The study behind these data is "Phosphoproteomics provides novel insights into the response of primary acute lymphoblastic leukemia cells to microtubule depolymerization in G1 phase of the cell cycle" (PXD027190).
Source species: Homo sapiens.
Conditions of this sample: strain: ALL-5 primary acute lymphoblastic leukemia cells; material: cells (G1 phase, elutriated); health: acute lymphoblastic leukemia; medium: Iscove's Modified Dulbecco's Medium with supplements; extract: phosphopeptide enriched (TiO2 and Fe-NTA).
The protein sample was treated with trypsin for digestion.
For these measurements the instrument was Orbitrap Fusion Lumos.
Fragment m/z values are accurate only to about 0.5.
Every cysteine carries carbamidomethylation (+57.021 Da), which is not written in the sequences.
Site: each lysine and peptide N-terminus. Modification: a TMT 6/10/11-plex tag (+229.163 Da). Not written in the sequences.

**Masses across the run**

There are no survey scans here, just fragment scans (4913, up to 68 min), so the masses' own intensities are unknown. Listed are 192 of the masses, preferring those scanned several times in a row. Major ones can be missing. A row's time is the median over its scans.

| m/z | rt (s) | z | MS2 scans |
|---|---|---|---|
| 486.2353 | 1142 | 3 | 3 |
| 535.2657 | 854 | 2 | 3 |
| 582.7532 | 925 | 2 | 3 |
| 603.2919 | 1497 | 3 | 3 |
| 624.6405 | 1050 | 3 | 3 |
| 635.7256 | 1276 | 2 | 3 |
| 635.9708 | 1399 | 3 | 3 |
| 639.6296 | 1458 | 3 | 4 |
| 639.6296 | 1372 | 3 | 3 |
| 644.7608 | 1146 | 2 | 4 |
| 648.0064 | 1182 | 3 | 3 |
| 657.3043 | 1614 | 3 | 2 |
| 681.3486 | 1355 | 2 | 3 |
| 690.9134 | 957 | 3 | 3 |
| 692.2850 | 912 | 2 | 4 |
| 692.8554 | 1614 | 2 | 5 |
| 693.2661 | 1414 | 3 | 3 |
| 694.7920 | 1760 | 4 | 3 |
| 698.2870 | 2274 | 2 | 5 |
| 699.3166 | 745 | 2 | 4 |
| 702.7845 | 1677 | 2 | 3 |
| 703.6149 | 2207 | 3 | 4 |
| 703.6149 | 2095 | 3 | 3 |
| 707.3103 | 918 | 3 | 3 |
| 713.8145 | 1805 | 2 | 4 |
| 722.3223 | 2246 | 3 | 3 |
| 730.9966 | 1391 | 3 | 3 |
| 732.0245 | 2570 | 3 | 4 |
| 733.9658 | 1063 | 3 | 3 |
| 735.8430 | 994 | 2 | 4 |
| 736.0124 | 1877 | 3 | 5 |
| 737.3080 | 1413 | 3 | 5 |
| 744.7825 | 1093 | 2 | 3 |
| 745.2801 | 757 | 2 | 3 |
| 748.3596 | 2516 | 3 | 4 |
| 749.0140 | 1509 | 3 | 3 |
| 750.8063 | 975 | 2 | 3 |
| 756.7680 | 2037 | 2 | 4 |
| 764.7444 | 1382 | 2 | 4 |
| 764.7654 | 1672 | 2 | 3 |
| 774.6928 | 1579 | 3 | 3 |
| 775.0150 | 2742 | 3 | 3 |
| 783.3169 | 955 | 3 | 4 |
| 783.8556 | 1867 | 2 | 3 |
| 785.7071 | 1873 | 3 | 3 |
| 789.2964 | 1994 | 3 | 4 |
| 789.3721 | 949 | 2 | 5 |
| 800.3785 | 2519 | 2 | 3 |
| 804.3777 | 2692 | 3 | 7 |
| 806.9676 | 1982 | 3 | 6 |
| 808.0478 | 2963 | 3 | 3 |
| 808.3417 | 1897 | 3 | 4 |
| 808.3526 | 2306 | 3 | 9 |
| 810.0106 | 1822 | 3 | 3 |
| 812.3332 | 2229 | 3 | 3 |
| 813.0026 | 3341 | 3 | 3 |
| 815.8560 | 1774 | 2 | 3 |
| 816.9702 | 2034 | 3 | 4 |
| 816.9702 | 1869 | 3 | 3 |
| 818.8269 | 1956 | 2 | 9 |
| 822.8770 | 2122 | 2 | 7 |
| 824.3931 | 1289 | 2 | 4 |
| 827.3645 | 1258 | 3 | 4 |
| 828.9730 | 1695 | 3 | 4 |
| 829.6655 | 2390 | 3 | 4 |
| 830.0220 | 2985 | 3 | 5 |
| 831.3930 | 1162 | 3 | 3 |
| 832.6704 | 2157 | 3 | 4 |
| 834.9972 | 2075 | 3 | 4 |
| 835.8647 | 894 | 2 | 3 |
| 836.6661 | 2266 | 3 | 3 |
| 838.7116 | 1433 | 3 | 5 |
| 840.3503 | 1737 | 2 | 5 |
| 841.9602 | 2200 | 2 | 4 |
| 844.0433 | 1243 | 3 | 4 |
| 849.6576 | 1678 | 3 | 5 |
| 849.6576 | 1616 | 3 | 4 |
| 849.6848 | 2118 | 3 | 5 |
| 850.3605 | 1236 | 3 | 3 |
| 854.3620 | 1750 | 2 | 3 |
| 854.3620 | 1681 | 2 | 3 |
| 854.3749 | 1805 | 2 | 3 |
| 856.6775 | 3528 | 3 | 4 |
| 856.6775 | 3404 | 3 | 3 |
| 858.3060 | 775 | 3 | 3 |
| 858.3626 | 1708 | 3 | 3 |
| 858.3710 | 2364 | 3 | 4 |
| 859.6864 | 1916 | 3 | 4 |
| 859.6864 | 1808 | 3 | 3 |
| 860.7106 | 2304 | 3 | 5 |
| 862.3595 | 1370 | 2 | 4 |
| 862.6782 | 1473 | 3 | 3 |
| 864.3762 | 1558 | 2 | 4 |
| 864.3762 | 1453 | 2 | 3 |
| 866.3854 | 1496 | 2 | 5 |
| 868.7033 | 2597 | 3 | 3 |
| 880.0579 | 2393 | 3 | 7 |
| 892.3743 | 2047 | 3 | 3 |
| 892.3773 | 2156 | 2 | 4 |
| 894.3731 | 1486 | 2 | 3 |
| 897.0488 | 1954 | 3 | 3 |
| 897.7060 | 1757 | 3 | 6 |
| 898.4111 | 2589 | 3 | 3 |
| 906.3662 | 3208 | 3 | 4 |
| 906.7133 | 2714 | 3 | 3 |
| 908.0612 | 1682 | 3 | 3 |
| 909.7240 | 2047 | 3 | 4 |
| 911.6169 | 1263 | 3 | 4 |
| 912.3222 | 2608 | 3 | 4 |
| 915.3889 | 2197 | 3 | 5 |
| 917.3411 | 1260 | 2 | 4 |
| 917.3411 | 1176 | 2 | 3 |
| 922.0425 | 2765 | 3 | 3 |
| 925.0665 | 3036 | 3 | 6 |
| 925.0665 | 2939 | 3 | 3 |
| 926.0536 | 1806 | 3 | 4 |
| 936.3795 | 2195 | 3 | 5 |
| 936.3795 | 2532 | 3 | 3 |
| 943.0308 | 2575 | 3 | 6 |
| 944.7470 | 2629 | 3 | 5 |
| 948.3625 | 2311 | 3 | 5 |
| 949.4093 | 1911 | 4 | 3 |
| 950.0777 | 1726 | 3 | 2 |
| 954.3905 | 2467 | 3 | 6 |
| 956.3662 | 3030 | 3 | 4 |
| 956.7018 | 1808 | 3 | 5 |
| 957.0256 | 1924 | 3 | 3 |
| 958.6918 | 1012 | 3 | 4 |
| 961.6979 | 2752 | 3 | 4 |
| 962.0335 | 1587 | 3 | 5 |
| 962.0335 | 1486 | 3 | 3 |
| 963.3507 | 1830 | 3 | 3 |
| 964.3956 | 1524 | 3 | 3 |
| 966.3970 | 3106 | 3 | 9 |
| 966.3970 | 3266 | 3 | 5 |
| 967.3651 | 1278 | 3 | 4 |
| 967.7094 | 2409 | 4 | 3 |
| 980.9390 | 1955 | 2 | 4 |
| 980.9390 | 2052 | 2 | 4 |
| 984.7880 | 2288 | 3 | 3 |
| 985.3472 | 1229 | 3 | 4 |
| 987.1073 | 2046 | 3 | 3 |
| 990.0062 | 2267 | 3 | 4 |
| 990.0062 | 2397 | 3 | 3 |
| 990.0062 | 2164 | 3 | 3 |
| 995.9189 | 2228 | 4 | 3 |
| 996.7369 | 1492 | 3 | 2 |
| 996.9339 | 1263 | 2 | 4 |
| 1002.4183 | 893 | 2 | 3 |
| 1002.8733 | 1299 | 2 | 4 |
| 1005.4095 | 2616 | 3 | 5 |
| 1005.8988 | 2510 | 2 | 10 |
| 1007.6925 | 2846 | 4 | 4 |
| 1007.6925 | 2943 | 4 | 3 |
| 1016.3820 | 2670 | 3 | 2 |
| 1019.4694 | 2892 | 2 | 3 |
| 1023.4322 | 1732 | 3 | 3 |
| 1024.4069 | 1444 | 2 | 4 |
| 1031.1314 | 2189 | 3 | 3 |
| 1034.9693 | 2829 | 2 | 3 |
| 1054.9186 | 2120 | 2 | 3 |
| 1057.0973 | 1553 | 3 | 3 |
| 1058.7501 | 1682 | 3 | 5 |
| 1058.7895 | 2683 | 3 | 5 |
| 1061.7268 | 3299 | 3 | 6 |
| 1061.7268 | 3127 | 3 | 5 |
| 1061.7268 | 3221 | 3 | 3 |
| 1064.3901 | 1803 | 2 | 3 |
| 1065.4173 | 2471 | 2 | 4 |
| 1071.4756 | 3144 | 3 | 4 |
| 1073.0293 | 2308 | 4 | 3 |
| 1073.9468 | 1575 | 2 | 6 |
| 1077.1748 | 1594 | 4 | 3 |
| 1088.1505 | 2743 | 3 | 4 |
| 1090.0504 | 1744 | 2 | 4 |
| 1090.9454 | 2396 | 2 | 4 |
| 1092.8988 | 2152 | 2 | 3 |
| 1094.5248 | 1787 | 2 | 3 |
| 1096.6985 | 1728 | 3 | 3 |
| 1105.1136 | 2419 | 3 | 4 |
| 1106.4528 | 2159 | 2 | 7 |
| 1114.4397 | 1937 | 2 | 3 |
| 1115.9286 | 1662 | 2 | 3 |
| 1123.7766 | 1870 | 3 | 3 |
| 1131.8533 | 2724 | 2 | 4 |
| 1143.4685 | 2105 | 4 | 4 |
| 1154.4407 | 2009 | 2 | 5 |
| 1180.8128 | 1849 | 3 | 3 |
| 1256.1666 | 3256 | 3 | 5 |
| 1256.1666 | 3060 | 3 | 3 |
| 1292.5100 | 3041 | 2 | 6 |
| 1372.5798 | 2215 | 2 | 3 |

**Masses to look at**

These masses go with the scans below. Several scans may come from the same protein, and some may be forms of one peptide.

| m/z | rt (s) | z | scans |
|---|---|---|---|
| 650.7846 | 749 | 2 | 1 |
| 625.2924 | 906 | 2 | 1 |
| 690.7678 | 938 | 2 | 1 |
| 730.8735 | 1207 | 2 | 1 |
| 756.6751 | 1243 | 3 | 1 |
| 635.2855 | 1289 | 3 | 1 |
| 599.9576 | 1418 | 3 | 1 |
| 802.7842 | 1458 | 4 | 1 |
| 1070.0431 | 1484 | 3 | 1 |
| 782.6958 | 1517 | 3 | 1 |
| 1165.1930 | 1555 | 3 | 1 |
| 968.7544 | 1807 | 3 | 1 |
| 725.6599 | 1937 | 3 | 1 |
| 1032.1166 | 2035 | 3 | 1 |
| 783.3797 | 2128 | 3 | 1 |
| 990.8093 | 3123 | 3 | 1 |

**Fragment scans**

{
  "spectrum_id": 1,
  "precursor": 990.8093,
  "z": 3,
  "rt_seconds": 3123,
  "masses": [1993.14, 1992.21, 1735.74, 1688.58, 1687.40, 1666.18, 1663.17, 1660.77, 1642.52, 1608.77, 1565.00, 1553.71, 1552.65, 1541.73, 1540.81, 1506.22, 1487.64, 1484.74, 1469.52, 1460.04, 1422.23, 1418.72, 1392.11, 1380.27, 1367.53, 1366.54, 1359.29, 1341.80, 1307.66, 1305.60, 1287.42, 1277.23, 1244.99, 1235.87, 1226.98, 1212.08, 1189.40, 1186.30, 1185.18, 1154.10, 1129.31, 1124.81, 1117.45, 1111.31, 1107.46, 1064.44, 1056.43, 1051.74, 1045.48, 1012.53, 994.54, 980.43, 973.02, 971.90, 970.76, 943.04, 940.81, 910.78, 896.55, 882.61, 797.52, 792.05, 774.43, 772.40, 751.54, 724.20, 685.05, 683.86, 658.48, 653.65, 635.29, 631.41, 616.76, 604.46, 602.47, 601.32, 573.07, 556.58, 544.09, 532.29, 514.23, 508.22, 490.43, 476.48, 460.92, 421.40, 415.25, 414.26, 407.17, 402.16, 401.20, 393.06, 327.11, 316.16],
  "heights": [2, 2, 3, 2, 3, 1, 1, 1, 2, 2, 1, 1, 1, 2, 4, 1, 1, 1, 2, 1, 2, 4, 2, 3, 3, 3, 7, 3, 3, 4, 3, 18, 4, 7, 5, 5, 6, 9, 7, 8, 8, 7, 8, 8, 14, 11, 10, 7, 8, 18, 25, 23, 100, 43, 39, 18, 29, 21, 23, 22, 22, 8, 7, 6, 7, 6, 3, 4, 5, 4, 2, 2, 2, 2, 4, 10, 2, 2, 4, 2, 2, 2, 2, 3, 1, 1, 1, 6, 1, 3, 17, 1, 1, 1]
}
Likeliest peptide: TNSAEVT[Phospho]PPVLSVMGEAT[Phospho]PVSIEPR (prob. 0.45) / TNS[Phospho]AEVTPPVLSVMGEAT[Phospho]PVSIEPR (prob. 0.40) / T[Phospho]NSAEVTPPVLSVMGEAT[Phospho]PVSIEPR (prob. 0.15)
Localization is not certain.
From: Mitotic deacetylase-associated SANT domain protein (MIDEAS, Q6PJG2)
Fragment assignments, taking the likeliest candidate: y3 at 401.20, y5 at 601.32, y7 at 797.52, y12 at 1366.54, y12 2+ at 683.86, y18 2+ at 980.43, b3 at 532.29, b7 at 1012.53, b10 at 1305.60, b11 at 1418.72, b14 at 1735.74, b17 at 1993.14, y9-H3PO4 2+ at 476.48, y17-H3PO4 2+ at 882.61, y20-H2O 2+ at 1111.31, b7-H2O at 994.54, y3 isotope at 402.16, y5 isotope at 602.47

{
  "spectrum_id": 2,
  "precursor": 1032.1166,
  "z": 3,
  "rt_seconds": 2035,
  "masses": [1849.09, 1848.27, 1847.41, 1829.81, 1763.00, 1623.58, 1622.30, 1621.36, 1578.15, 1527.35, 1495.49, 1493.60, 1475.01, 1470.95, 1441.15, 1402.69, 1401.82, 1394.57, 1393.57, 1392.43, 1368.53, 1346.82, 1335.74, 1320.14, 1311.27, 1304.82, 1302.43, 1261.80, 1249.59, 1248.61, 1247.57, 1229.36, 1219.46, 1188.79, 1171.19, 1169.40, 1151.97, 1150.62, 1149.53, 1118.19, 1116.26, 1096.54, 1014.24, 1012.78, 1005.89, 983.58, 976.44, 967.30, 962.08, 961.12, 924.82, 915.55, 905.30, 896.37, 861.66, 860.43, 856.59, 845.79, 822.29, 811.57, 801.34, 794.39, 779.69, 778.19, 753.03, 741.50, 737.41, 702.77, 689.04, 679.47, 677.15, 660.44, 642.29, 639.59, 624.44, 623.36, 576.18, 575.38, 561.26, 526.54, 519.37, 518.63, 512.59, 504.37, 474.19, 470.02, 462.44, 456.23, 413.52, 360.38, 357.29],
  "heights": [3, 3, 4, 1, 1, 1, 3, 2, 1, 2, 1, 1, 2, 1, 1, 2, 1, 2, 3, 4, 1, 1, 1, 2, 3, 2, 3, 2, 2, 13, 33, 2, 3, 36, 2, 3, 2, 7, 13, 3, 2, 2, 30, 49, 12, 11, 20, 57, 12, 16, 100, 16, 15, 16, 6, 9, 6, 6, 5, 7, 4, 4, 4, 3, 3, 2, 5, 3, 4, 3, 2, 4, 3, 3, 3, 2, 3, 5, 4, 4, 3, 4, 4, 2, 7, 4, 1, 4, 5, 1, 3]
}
Likeliest peptide: EDS[Phospho]RGS[Phospho]LIPEGATGFPDQGNTGENTR (prob. 0.99)
From: Dedicator of cytokinesis protein 11 (DOCK11, Q5JSL3)
Fragment assignments: y4 at 519.37, y6 at 677.15, y9 at 976.44, y11 at 1188.79, y14 at 1493.60, y16 2+ at 811.57, y18 2+ at 924.82, y24 2+ at 1311.27, b2 at 474.19, b8 at 1247.57, b10 2+ at 737.41, b12 2+ at 801.34, y18-H2O 2+ at 915.55, b2-H2O at 456.23, b8-H3PO4 2+ at 575.38, b15-H3PO4 2+ at 905.30, y22 2+ or b8-H3PO4 at 1149.53, b8 isotope at 1248.61

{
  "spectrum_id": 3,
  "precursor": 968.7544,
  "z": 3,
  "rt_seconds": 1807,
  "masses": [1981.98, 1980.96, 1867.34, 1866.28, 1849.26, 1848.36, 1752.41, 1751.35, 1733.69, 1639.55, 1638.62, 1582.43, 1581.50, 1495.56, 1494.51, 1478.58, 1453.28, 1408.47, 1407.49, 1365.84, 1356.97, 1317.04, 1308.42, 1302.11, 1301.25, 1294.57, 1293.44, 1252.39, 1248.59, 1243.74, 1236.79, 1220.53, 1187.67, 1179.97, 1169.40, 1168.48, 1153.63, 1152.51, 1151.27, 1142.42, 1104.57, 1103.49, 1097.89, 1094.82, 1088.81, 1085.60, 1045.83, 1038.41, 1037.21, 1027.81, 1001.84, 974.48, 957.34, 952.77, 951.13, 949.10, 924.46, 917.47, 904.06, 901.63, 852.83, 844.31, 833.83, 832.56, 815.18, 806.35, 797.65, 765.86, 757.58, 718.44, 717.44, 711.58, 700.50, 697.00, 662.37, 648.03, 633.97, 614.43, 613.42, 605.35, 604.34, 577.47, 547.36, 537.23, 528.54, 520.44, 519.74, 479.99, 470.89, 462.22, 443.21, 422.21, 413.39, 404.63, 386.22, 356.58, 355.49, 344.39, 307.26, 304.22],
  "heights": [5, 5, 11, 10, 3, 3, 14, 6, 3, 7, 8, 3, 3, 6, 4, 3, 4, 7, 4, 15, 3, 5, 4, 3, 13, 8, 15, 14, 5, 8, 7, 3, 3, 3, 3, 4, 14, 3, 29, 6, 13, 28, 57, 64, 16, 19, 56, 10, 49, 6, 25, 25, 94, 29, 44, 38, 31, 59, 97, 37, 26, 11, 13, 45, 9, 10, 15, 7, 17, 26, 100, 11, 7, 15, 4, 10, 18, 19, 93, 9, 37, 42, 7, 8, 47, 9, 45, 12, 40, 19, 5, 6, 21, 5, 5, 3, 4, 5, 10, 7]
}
Likeliest peptide: unknown

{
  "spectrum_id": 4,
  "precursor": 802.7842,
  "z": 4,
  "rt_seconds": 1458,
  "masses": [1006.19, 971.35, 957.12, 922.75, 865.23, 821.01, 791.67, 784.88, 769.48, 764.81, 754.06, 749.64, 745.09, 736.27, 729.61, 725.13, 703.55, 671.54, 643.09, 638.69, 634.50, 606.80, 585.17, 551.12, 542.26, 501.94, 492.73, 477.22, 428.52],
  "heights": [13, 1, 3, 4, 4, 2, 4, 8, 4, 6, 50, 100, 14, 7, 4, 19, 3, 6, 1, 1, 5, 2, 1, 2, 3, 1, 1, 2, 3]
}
Likeliest peptide: AFGES[Phospho]S[Phospho]TES[Phospho]DEEEEEGCGHTHCVR (prob. 0.40) / AFGES[Phospho]ST[Phospho]ES[Phospho]DEEEEEGCGHTHCVR (prob. 0.20) / AFGESS[Phospho]T[Phospho]ES[Phospho]DEEEEEGCGHTHCVR (prob. 0.15) / AFGES[Phospho]S[Phospho]T[Phospho]ESDEEEEEGCGHTHCVR (prob. 0.05)
Localization is not certain.
From: E3 ubiquitin-protein ligase PPP1R11 (PPP1R11, O60927)
Fragment assignments, taking the likeliest candidate: y9 2+ at 542.26, y16 2+ at 1006.19, y16-H3PO4 2+ at 957.12, b5-H3PO4 at 703.55, b7-H3PO4 at 971.35, b12-H3PO4 2+ at 821.01, a3 at 477.22

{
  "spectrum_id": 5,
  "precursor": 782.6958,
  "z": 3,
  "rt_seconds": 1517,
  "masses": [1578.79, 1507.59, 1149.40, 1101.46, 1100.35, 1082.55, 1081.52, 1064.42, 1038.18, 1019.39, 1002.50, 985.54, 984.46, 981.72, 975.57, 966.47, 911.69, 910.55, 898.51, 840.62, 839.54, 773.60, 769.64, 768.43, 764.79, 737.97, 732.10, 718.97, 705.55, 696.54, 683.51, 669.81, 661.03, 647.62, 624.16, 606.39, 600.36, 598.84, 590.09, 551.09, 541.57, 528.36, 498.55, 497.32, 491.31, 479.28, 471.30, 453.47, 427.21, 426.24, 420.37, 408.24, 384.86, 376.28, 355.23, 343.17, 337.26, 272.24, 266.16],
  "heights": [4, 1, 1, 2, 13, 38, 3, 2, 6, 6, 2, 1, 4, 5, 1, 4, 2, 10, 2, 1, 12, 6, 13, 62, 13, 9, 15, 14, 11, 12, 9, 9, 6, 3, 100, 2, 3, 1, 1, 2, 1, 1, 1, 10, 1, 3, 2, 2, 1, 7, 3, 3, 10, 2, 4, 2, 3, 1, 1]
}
Likeliest peptide: GPS[Phospho]PSS[Phospho]PTPPAAAAPAEQAPR (prob. 0.60) / GPS[Phospho]PS[Phospho]SPTPPAAAAPAEQAPR (prob. 0.25) / GPSPS[Phospho]S[Phospho]PTPPAAAAPAEQAPR (prob. 0.05) / GPS[Phospho]PSSPT[Phospho]PPAAAAPAEQAPR (prob. 0.05)
Localization is not certain.
From: Glucocorticoid-induced transcript 1 protein (GLCCI1, Q86VQ1)
Fragment assignments, taking the likeliest candidate: y2 at 272.24, y4 at 471.30, y5 at 600.36, y7 at 768.43, y7 2+ at 384.86, y8 at 839.54, y8 2+ at 420.37, y9 at 910.55, y13 2+ at 624.16, b8 at 1100.35, b11 2+ at 683.51, b12 2+ at 718.97, b14 at 1578.79, b8-H3PO4 at 1002.50, b8-H2O at 1082.55, b12-H3PO4 2+ at 669.81, b13-H3PO4 2+ at 705.55, y8 isotope at 840.62, y9 isotope at 911.69, b8 isotope at 1101.46

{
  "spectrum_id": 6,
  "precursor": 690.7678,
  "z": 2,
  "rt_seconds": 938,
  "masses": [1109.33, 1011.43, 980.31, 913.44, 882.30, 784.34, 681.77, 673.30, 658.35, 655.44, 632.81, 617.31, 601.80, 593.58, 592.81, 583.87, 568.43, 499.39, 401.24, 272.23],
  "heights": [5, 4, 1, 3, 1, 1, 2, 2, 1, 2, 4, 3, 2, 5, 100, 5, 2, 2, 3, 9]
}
Likeliest peptide: EAS[Phospho]S[Phospho]SEEPR (prob. 0.80) / EAS[Phospho]SS[Phospho]EEPR (prob. 0.10)
Localization is not certain.
From: NK-tumor recognition protein (NKTR, P30414)
Fragment assignments, taking the likeliest candidate: y2 at 272.23, y3 at 401.24, y5 at 617.31, y6 at 784.34, b6 at 980.31, b7 at 1109.33, b3-H3PO4 at 499.39, b6-H3PO4 at 882.30, b7-H3PO4 at 1011.43, p-H2O 2+ at 681.77

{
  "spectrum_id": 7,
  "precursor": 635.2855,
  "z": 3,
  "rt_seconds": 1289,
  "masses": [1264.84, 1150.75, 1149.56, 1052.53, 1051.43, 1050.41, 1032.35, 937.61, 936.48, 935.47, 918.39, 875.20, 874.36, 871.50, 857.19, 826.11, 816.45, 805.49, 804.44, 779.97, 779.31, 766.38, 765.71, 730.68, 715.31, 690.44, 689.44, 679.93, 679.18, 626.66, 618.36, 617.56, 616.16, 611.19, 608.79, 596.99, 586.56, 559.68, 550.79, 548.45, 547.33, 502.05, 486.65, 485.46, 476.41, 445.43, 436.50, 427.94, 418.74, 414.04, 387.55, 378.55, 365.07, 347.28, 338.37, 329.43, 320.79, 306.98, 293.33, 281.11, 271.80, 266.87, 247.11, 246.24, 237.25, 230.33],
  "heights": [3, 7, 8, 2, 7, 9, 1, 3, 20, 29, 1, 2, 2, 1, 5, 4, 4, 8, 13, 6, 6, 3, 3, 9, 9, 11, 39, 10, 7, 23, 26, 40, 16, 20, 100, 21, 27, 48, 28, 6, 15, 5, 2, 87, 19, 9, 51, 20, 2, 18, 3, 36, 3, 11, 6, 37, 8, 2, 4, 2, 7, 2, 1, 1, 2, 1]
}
Likeliest peptide: SRS[Phospho]DVDMDAAAEATR (prob. 0.55) / S[Phospho]RSDVDMDAAAEATR (prob. 0.40)
Localization is not certain.
From: Rho guanine nucleotide exchange factor 11 (ARHGEF11, O15085)
Fragment assignments, taking the likeliest candidate: y3 at 347.28, y5 at 547.33, y6 at 618.36, y7 at 689.44, y8 at 804.44, y9 at 935.47, y10 at 1050.41, y11 at 1149.56, b2 2+ at 237.25, b3 2+ at 320.79, b5 2+ at 427.94, b6 2+ at 485.46, b7 2+ at 550.79, b12 2+ at 779.31, b3-H3PO4 2+ at 271.80, b4-H3PO4 2+ at 329.43, b6-H3PO4 at 871.50, b6-H3PO4 2+ at 436.50, b7-H3PO4 2+ at 502.05, b8-H3PO4 2+ at 559.68, b12-H3PO4 2+ at 730.68, b13-H3PO4 2+ at 765.71, b14-H3PO4 2+ at 816.45, a2 at 445.43, b4 2+ or b5-H3PO4 2+ at 378.55, y4 or b6-H2O 2+ at 476.41, y5 isotope at 548.45, y7 isotope at 690.44, y8 isotope at 805.49, y9 isotope at 936.48, y10 isotope at 1051.43, y11 isotope at 1150.75

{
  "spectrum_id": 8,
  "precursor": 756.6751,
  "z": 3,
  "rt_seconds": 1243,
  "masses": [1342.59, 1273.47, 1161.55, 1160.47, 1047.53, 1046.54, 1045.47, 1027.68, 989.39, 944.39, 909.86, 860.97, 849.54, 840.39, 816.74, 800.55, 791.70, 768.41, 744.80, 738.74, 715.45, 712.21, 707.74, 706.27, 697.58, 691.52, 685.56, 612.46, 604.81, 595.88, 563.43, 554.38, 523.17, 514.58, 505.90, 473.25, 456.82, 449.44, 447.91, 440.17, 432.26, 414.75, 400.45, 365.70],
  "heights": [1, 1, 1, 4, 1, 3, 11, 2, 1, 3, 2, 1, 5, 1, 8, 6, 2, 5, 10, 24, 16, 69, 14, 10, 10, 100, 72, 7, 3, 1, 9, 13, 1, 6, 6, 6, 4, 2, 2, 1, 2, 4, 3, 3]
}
Likeliest peptide: SSS[Phospho]TRS[Phospho]IDTQTPSVQER (prob. 0.40) / S[Phospho]SSTRS[Phospho]IDTQTPSVQER (prob. 0.30) / SS[Phospho]STRS[Phospho]IDTQTPSVQER (prob. 0.15) / SSST[Phospho]RS[Phospho]IDTQTPSVQER (prob. 0.05)
Localization is not certain.
From: Glucocorticoid-induced transcript 1 protein (GLCCI1, Q86VQ1)
Fragment assignments, taking the likeliest candidate: y6 at 715.45, y8 at 944.39, y9 at 1045.47, y10 at 1160.47, y14 2+ at 849.54, b5 2+ at 414.75, b8 2+ at 612.46, y12-H3PO4 at 1342.59, y14-H3PO4 2+ at 800.55, b3-H3PO4 at 473.25, b5-H3PO4 2+ at 365.70, b7-H3PO4 2+ at 505.90, b8-H3PO4 2+ at 563.43, b11-H2O 2+ at 768.41, b12-H2O 2+ at 816.74, y12-H2O 2+ or y12-NH3 2+ at 712.21, y9 isotope at 1046.54, y10 isotope at 1161.55

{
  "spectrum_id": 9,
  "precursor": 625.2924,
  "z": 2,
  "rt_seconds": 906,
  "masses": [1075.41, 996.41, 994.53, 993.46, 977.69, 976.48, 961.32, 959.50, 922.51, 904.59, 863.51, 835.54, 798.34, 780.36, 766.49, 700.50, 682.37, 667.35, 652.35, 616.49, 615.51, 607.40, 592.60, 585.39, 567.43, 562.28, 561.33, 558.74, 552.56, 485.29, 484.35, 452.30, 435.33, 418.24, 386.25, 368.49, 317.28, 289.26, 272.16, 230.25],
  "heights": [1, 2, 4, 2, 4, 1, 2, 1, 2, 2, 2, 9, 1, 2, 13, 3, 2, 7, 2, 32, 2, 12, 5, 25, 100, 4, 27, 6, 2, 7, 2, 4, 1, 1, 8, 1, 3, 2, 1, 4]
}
Likeliest peptide: SS[Phospho]VSQYNR (prob. 0.98)
From: Dedicator of cytokinesis protein 11 (DOCK11, Q5JSL3)
Fragment assignments: y3 at 452.30, y5 at 667.35, y6 at 766.49, b1 at 317.28, b2 at 484.35, y7-H3PO4 at 835.54, b2-H3PO4 at 386.25, b3-H3PO4 at 485.29, b4-H2O at 652.35, b5-H3PO4 at 700.50, b6-H3PO4 at 863.51, b7-H3PO4 at 977.69, p-H2O 2+ at 616.49

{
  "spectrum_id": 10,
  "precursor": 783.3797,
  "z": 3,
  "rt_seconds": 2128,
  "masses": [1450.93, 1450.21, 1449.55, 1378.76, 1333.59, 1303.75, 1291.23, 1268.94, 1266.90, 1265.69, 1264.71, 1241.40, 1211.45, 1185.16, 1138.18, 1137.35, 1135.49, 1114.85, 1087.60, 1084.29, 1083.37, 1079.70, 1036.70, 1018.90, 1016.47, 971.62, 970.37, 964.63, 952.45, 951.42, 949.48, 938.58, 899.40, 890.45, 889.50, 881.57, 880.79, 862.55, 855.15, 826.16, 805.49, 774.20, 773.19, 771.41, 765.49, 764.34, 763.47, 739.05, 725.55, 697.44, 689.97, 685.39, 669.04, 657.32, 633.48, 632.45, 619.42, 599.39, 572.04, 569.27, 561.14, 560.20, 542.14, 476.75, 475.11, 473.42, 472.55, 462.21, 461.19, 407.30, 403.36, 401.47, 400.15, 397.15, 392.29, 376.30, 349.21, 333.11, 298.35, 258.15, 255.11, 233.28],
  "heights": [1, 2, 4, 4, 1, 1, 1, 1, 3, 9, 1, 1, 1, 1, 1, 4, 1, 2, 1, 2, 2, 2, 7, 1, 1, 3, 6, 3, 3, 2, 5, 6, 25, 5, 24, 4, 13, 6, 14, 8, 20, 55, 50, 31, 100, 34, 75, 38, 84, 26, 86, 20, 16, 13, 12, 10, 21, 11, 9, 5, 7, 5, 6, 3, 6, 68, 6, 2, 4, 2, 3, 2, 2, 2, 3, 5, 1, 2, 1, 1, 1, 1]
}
Likeliest peptide: EM[Oxidation]LWGSSTQLASDGS[Phospho]PK (prob. 0.99)
From: Dedicator of cytokinesis protein 11 (DOCK11, Q5JSL3)
Fragment assignments: y1 at 376.30, y2 at 473.42, y4 at 697.44, y6 at 899.40, y7 at 970.37, y10 2+ at 657.32, b3 at 619.42, b4 at 805.49, b5 at 862.55, b6 at 949.48, b7 at 1036.70, b8 2+ at 569.27, b9 at 1265.69, b9 2+ at 633.48, b10 at 1378.76, b10 2+ at 689.97, b11 2+ at 725.55, b14 2+ at 855.15, y4-H3PO4 at 599.39, y6-H3PO4 2+ at 401.47, y7-H2O at 952.45, y13-H2O 2+ at 763.47, b15-H3PO4 2+ at 889.50

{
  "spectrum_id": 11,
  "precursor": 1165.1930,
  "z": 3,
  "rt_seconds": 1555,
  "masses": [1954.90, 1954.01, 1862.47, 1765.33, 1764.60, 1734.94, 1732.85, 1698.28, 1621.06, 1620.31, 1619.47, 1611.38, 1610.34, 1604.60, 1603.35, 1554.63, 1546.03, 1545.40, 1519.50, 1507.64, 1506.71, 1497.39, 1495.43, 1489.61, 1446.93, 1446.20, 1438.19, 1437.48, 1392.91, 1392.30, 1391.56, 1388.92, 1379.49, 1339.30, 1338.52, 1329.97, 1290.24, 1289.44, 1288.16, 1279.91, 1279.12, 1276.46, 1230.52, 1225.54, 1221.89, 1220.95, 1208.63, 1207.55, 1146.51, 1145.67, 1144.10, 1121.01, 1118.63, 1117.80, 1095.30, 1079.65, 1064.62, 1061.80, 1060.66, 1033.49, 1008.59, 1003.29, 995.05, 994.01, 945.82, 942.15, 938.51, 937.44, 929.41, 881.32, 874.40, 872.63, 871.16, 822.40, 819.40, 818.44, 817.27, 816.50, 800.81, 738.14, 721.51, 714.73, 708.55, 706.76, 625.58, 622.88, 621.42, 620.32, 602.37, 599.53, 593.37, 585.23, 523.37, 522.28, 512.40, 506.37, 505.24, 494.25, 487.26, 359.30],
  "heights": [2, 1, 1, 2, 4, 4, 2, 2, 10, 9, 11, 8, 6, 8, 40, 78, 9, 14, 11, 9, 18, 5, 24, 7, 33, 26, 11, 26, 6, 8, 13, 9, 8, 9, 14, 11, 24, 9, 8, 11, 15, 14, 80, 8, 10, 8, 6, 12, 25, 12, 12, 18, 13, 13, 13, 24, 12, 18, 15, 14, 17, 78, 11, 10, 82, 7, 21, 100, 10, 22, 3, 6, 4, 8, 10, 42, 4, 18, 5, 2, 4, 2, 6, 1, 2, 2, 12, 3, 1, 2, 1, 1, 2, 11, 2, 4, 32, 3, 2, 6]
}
Likeliest peptide: EYVSNDAAQS[Phospho]DDEEKLQSQPTDTDGGR (prob. 0.99)
From: WD repeat-containing protein 44 (WDR44, Q5JSH3)
Fragment assignments: y5 at 505.24, y6 at 620.32, y7 at 721.51, y8 at 818.44, y10 at 1033.49, y13 2+ at 816.50, y14 2+ at 881.32, y15 2+ at 945.82, y16 2+ at 1003.29, y17 2+ at 1060.66, y18 2+ at 1144.10, y21 2+ at 1279.12, b1 at 359.30, b2 at 522.28, b3 at 621.42, b4 at 708.55, b5 at 822.40, b6 at 937.44, b7 at 1008.59, b8 at 1079.65, b9 at 1207.55, b11 at 1489.61, b12 at 1604.60, b22 2+ at 1495.43, b23 2+ at 1546.03, b24 2+ at 1603.35, y16-H2O 2+ at 994.01, y18-H3PO4 2+ at 1095.30, y26-H3PO4 2+ at 1519.50, b11-H3PO4 at 1391.56, b12-H3PO4 at 1506.71, b14-H3PO4 at 1764.60, b15-H3PO4 2+ at 1061.80, b18-H3PO4 2+ at 1225.54, b21-H3PO4 2+ at 1388.92, b22-H3PO4 2+ at 1446.20, b24-H3PO4 2+ at 1554.63, b26-H3PO4 2+ at 1611.38, a2 at 494.25, y9-NH3 or y23 3+ at 929.41, b20-H3PO4 2+ or b19 2+ at 1338.52, y24 2+ or b21 2+ at 1437.48, y5 isotope at 506.37, b2 isotope at 523.37, y8 isotope at 819.40, b6 isotope at 938.51, b9 isotope at 1208.63, b12-H3PO4 isotope at 1507.64

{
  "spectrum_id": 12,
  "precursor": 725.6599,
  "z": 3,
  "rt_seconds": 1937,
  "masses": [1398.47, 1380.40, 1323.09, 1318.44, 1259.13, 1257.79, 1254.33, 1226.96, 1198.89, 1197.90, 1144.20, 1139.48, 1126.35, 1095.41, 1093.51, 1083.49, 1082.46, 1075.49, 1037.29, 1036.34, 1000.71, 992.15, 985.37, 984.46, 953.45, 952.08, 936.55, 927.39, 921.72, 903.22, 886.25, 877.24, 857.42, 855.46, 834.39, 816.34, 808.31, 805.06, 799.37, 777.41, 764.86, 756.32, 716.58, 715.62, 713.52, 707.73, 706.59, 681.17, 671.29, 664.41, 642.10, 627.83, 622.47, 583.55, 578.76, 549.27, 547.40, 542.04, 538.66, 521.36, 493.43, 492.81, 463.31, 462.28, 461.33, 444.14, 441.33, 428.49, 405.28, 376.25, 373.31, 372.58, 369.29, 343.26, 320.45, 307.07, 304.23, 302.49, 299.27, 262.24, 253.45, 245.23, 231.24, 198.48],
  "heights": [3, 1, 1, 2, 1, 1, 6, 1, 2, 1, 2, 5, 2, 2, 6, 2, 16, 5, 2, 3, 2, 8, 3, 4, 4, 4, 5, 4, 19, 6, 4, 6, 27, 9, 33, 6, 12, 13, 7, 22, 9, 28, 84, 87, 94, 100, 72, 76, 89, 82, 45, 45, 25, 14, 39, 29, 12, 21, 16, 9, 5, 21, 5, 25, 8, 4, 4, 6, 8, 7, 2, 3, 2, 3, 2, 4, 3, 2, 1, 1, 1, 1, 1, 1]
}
Likeliest peptide: LS[Phospho]LDSQEGDSGLDSGTER (prob. 0.80) / LSLDS[Phospho]QEGDSGLDSGTER (prob. 0.15)
Localization is not certain.
From: Rho guanine nucleotide exchange factor 11 (ARHGEF11, O15085)
Fragment assignments, taking the likeliest candidate: y2 at 304.23, y3 at 405.28, y4 at 462.28, y5 at 549.27, y6 at 664.41, y7 at 777.41, y8 at 834.39, y9 2+ at 461.33, y10 at 1036.34, y11 at 1093.51, y11 2+ at 547.40, b1 at 343.26, b6 at 953.45, b7 at 1082.46, b7 2+ at 542.04, b8 at 1139.48, b9 2+ at 627.83, b10 2+ at 671.29, b12 2+ at 756.32, b14 2+ at 857.42, y8-H2O at 816.34, y11-H2O at 1075.49, b6-H3PO4 at 855.46, b7-H3PO4 at 984.46, b7-H3PO4 2+ at 492.81, b8-H3PO4 2+ at 521.36, b9-H3PO4 2+ at 578.76, b10-H3PO4 2+ at 622.47, b12-H3PO4 2+ at 707.73, b13-H3PO4 2+ at 764.86, b13-H2O 2+ at 805.06, b16-H2O 2+ at 927.39, b17-H3PO4 2+ at 952.08, b17-H2O 2+ at 992.15, y11-NH3 2+ or y11-H2O 2+ at 538.66, b14-H3PO4 2+ or b5-NH3 at 808.31, y4 isotope at 463.31, y10 isotope at 1037.29, b7 isotope at 1083.49

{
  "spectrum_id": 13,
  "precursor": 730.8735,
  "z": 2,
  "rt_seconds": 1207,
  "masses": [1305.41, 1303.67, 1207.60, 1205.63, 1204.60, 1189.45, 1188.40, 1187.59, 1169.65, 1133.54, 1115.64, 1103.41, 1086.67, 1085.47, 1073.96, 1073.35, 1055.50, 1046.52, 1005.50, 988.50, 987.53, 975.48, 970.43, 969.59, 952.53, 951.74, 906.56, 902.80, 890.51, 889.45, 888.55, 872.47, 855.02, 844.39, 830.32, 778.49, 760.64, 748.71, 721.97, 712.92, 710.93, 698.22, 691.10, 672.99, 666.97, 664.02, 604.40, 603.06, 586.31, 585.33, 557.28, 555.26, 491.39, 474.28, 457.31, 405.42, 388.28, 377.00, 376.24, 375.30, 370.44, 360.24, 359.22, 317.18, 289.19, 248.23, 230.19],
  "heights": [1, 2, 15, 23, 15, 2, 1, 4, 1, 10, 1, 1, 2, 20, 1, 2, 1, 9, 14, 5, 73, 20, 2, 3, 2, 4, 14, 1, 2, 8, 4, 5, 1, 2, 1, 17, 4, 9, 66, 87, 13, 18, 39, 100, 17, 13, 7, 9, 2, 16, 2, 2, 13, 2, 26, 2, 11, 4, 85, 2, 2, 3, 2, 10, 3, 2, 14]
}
Likeliest peptide: SAS[Phospho]QSSLDK (prob. 0.99)
From: C-Jun-amino-terminal kinase-interacting protein 4 (SPAG9, O60271)
Fragment assignments: y1 at 376.24, y2 at 491.39, y3 at 604.40, y5 at 778.49, y6 at 906.56, b1 at 317.18, b2 at 388.28, b3 at 555.26, b7 at 970.43, b8 at 1085.47, y6-H2O at 888.55, y6-NH3 at 889.45, y7-H3PO4 at 975.48, y8-H3PO4 at 1046.52, b3-H3PO4 at 457.31, b4-H3PO4 at 585.33, b7-H3PO4 at 872.47, b8-H3PO4 at 987.53, a1 at 289.19, a2 at 360.24, p-H2O 2+ at 721.97, y6-NH3 isotope at 890.51, b8-H3PO4 isotope at 988.50

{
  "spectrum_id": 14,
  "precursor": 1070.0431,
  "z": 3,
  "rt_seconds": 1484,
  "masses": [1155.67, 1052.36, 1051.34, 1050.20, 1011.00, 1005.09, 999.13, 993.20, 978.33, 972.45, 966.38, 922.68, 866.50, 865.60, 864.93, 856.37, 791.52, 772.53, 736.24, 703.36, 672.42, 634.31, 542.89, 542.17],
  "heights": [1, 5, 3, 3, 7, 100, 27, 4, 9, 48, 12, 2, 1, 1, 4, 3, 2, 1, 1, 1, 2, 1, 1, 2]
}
Likeliest peptide: AFGES[Phospho]S[Phospho]T[Phospho]ESDEEEEEGCGHTHCVR (prob. 0.35) / AFGES[Phospho]S[Phospho]TES[Phospho]DEEEEEGCGHTHCVR (prob. 0.30) / AFGES[Phospho]ST[Phospho]ES[Phospho]DEEEEEGCGHTHCVR (prob. 0.15) / AFGESS[Phospho]T[Phospho]ES[Phospho]DEEEEEGCGHTHCVR (prob. 0.05)
Localization is not certain.
From: E3 ubiquitin-protein ligase PPP1R11 (PPP1R11, O60927)
Fragment assignments, taking the likeliest candidate: y14 2+ at 864.93, y15 2+ at 922.68, b14 2+ at 999.13

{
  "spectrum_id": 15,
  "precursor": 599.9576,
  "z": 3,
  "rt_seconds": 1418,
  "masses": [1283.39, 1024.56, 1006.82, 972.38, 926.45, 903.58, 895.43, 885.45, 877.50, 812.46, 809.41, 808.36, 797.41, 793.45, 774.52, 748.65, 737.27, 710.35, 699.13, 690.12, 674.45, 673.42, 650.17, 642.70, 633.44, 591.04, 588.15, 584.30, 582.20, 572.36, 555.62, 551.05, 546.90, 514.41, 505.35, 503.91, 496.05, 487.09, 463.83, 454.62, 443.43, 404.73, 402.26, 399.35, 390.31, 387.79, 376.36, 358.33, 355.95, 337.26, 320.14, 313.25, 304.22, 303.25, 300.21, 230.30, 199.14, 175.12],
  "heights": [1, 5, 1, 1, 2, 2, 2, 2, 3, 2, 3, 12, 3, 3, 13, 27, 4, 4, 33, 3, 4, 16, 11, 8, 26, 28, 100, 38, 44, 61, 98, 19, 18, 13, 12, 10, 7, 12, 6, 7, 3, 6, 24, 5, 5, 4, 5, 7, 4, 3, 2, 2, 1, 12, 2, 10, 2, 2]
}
Likeliest peptide: QPS[Phospho]DASETTGLVQR (prob. 0.99)
From: Rho guanine nucleotide exchange factor 11 (ARHGEF11, O15085)
Fragment assignments: y1 at 175.12, y2 at 303.25, y3 at 402.26, y5 at 572.36, y6 at 673.42, y6 2+ at 337.26, y7 at 774.52, y7 2+ at 387.79, y8 at 903.58, y9 2+ at 496.05, b1 at 358.33, b4 at 737.27, b5 at 808.36, b5 2+ at 404.73, b6 at 895.43, b7 at 1024.56, b11 2+ at 699.13, b12 2+ at 748.65, b13 2+ at 812.46, y8-H2O 2+ at 443.43, b5-H3PO4 at 710.35, b6-H3PO4 at 797.41, b7-H3PO4 at 926.45, b7-H3PO4 2+ at 463.83, b7-H2O 2+ at 503.91, b8-H3PO4 2+ at 514.41, b10-H2O 2+ at 633.44, b11-H3PO4 2+ at 650.17, y9-H2O 2+ or y9-NH3 2+ at 487.09, y6 isotope at 674.45, b5 isotope at 809.41

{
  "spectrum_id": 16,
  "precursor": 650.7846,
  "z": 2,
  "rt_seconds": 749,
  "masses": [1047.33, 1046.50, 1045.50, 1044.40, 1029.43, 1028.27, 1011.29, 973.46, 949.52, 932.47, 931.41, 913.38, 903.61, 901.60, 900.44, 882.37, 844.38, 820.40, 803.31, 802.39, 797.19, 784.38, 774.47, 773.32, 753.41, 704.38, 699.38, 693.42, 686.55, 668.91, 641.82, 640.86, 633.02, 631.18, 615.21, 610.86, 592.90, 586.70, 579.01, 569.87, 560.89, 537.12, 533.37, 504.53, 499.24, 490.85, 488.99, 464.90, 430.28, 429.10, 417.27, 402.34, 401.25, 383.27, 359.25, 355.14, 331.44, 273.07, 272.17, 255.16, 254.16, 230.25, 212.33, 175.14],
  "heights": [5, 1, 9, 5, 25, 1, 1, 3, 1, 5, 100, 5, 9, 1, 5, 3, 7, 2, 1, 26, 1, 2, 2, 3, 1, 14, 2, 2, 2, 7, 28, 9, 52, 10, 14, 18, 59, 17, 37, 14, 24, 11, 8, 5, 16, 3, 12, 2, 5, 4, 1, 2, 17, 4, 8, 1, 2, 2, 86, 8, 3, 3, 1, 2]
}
Likeliest peptide: EAS[Phospho]SSEEPR (prob. 0.90)
From: NK-tumor recognition protein (NKTR, P30414)
Fragment assignments: y1 at 175.14, y2 at 272.17, y3 at 401.25, y6 at 704.38, b1 at 359.25, b2 at 430.28, b6 at 900.44, b7 at 1029.43, y2-H2O at 254.16, y2-NH3 at 255.16, y3-H2O at 383.27, y7-H3PO4 at 773.32, y8-H3PO4 at 844.38, b3-H3PO4 at 499.24, b6-H3PO4 at 802.39, b6-H2O at 882.37, b7-H3PO4 at 931.41, p-H2O 2+ at 641.82, b6-H3PO4 isotope at 803.31, b6 isotope at 901.60, b7-H3PO4 isotope at 932.47

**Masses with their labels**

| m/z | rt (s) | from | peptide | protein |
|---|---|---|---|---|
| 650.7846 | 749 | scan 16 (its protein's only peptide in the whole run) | EAS[Phospho]SSEEPR | NKTR (rests on one peptide) |
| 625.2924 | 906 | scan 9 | SS[Phospho]VSQYNR | DOCK11 |
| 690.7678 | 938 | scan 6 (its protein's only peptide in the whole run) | EAS[Phospho]S[Phospho]SEEPR (site uncertain) | NKTR (rests on one peptide) |
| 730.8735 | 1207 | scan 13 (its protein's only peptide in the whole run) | SAS[Phospho]QSSLDK | SPAG9 (rests on one peptide) |
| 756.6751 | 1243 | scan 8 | SSS[Phospho]TRS[Phospho]IDTQTPSVQER (site uncertain) | GLCCI1 |
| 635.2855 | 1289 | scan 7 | SRS[Phospho]DVDMDAAAEATR (site uncertain) | ARHGEF11 |
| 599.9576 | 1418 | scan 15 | QPS[Phospho]DASETTGLVQR | ARHGEF11 |
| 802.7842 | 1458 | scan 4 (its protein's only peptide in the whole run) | AFGES[Phospho]S[Phospho]TES[Phospho]DEEEEEGCGHTHCVR (site uncertain) | PPP1R11 (rests on one peptide) |
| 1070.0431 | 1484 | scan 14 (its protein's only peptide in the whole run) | AFGES[Phospho]S[Phospho]T[Phospho]ESDEEEEEGCGHTHCVR (site uncertain) | PPP1R11 (rests on one peptide) |
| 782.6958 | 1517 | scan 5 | GPS[Phospho]PSS[Phospho]PTPPAAAAPAEQAPR (site uncertain) | GLCCI1 |
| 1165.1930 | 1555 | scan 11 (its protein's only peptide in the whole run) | EYVSNDAAQS[Phospho]DDEEKLQSQPTDTDGGR | WDR44 (rests on one peptide) |
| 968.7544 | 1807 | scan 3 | unassigned | - |
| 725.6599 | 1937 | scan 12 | LS[Phospho]LDSQEGDSGLDSGTER (site uncertain) | ARHGEF11 |
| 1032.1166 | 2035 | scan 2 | EDS[Phospho]RGS[Phospho]LIPEGATGFPDQGNTGENTR | DOCK11 |
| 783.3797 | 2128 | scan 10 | EM[Oxidation]LWGSSTQLASDGS[Phospho]PK | DOCK11 |
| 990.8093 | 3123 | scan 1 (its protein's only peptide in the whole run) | TNSAEVT[Phospho]PPVLSVMGEAT[Phospho]PVSIEPR (site uncertain) | MIDEAS (rests on one peptide) |

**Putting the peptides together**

- Scans 2, 9 and 10: 3 peptides of Dedicator of cytokinesis protein 11 (DOCK11, Q5JSL3). These scans cover residues 426-442, 1235-1260 and 1266-1273 of its 2073 residues.
- Scans 5 and 8: 2 peptides of Glucocorticoid-induced transcript 1 protein (GLCCI1, Q86VQ1). These scans cover residues 103-123 and 340-356 of its 547 residues.
- Scans 7, 12 and 15: 3 peptides of Rho guanine nucleotide exchange factor 11 (ARHGEF11, O15085). These scans cover residues 33-46, 212-229 and 633-647 of its 1522 residues.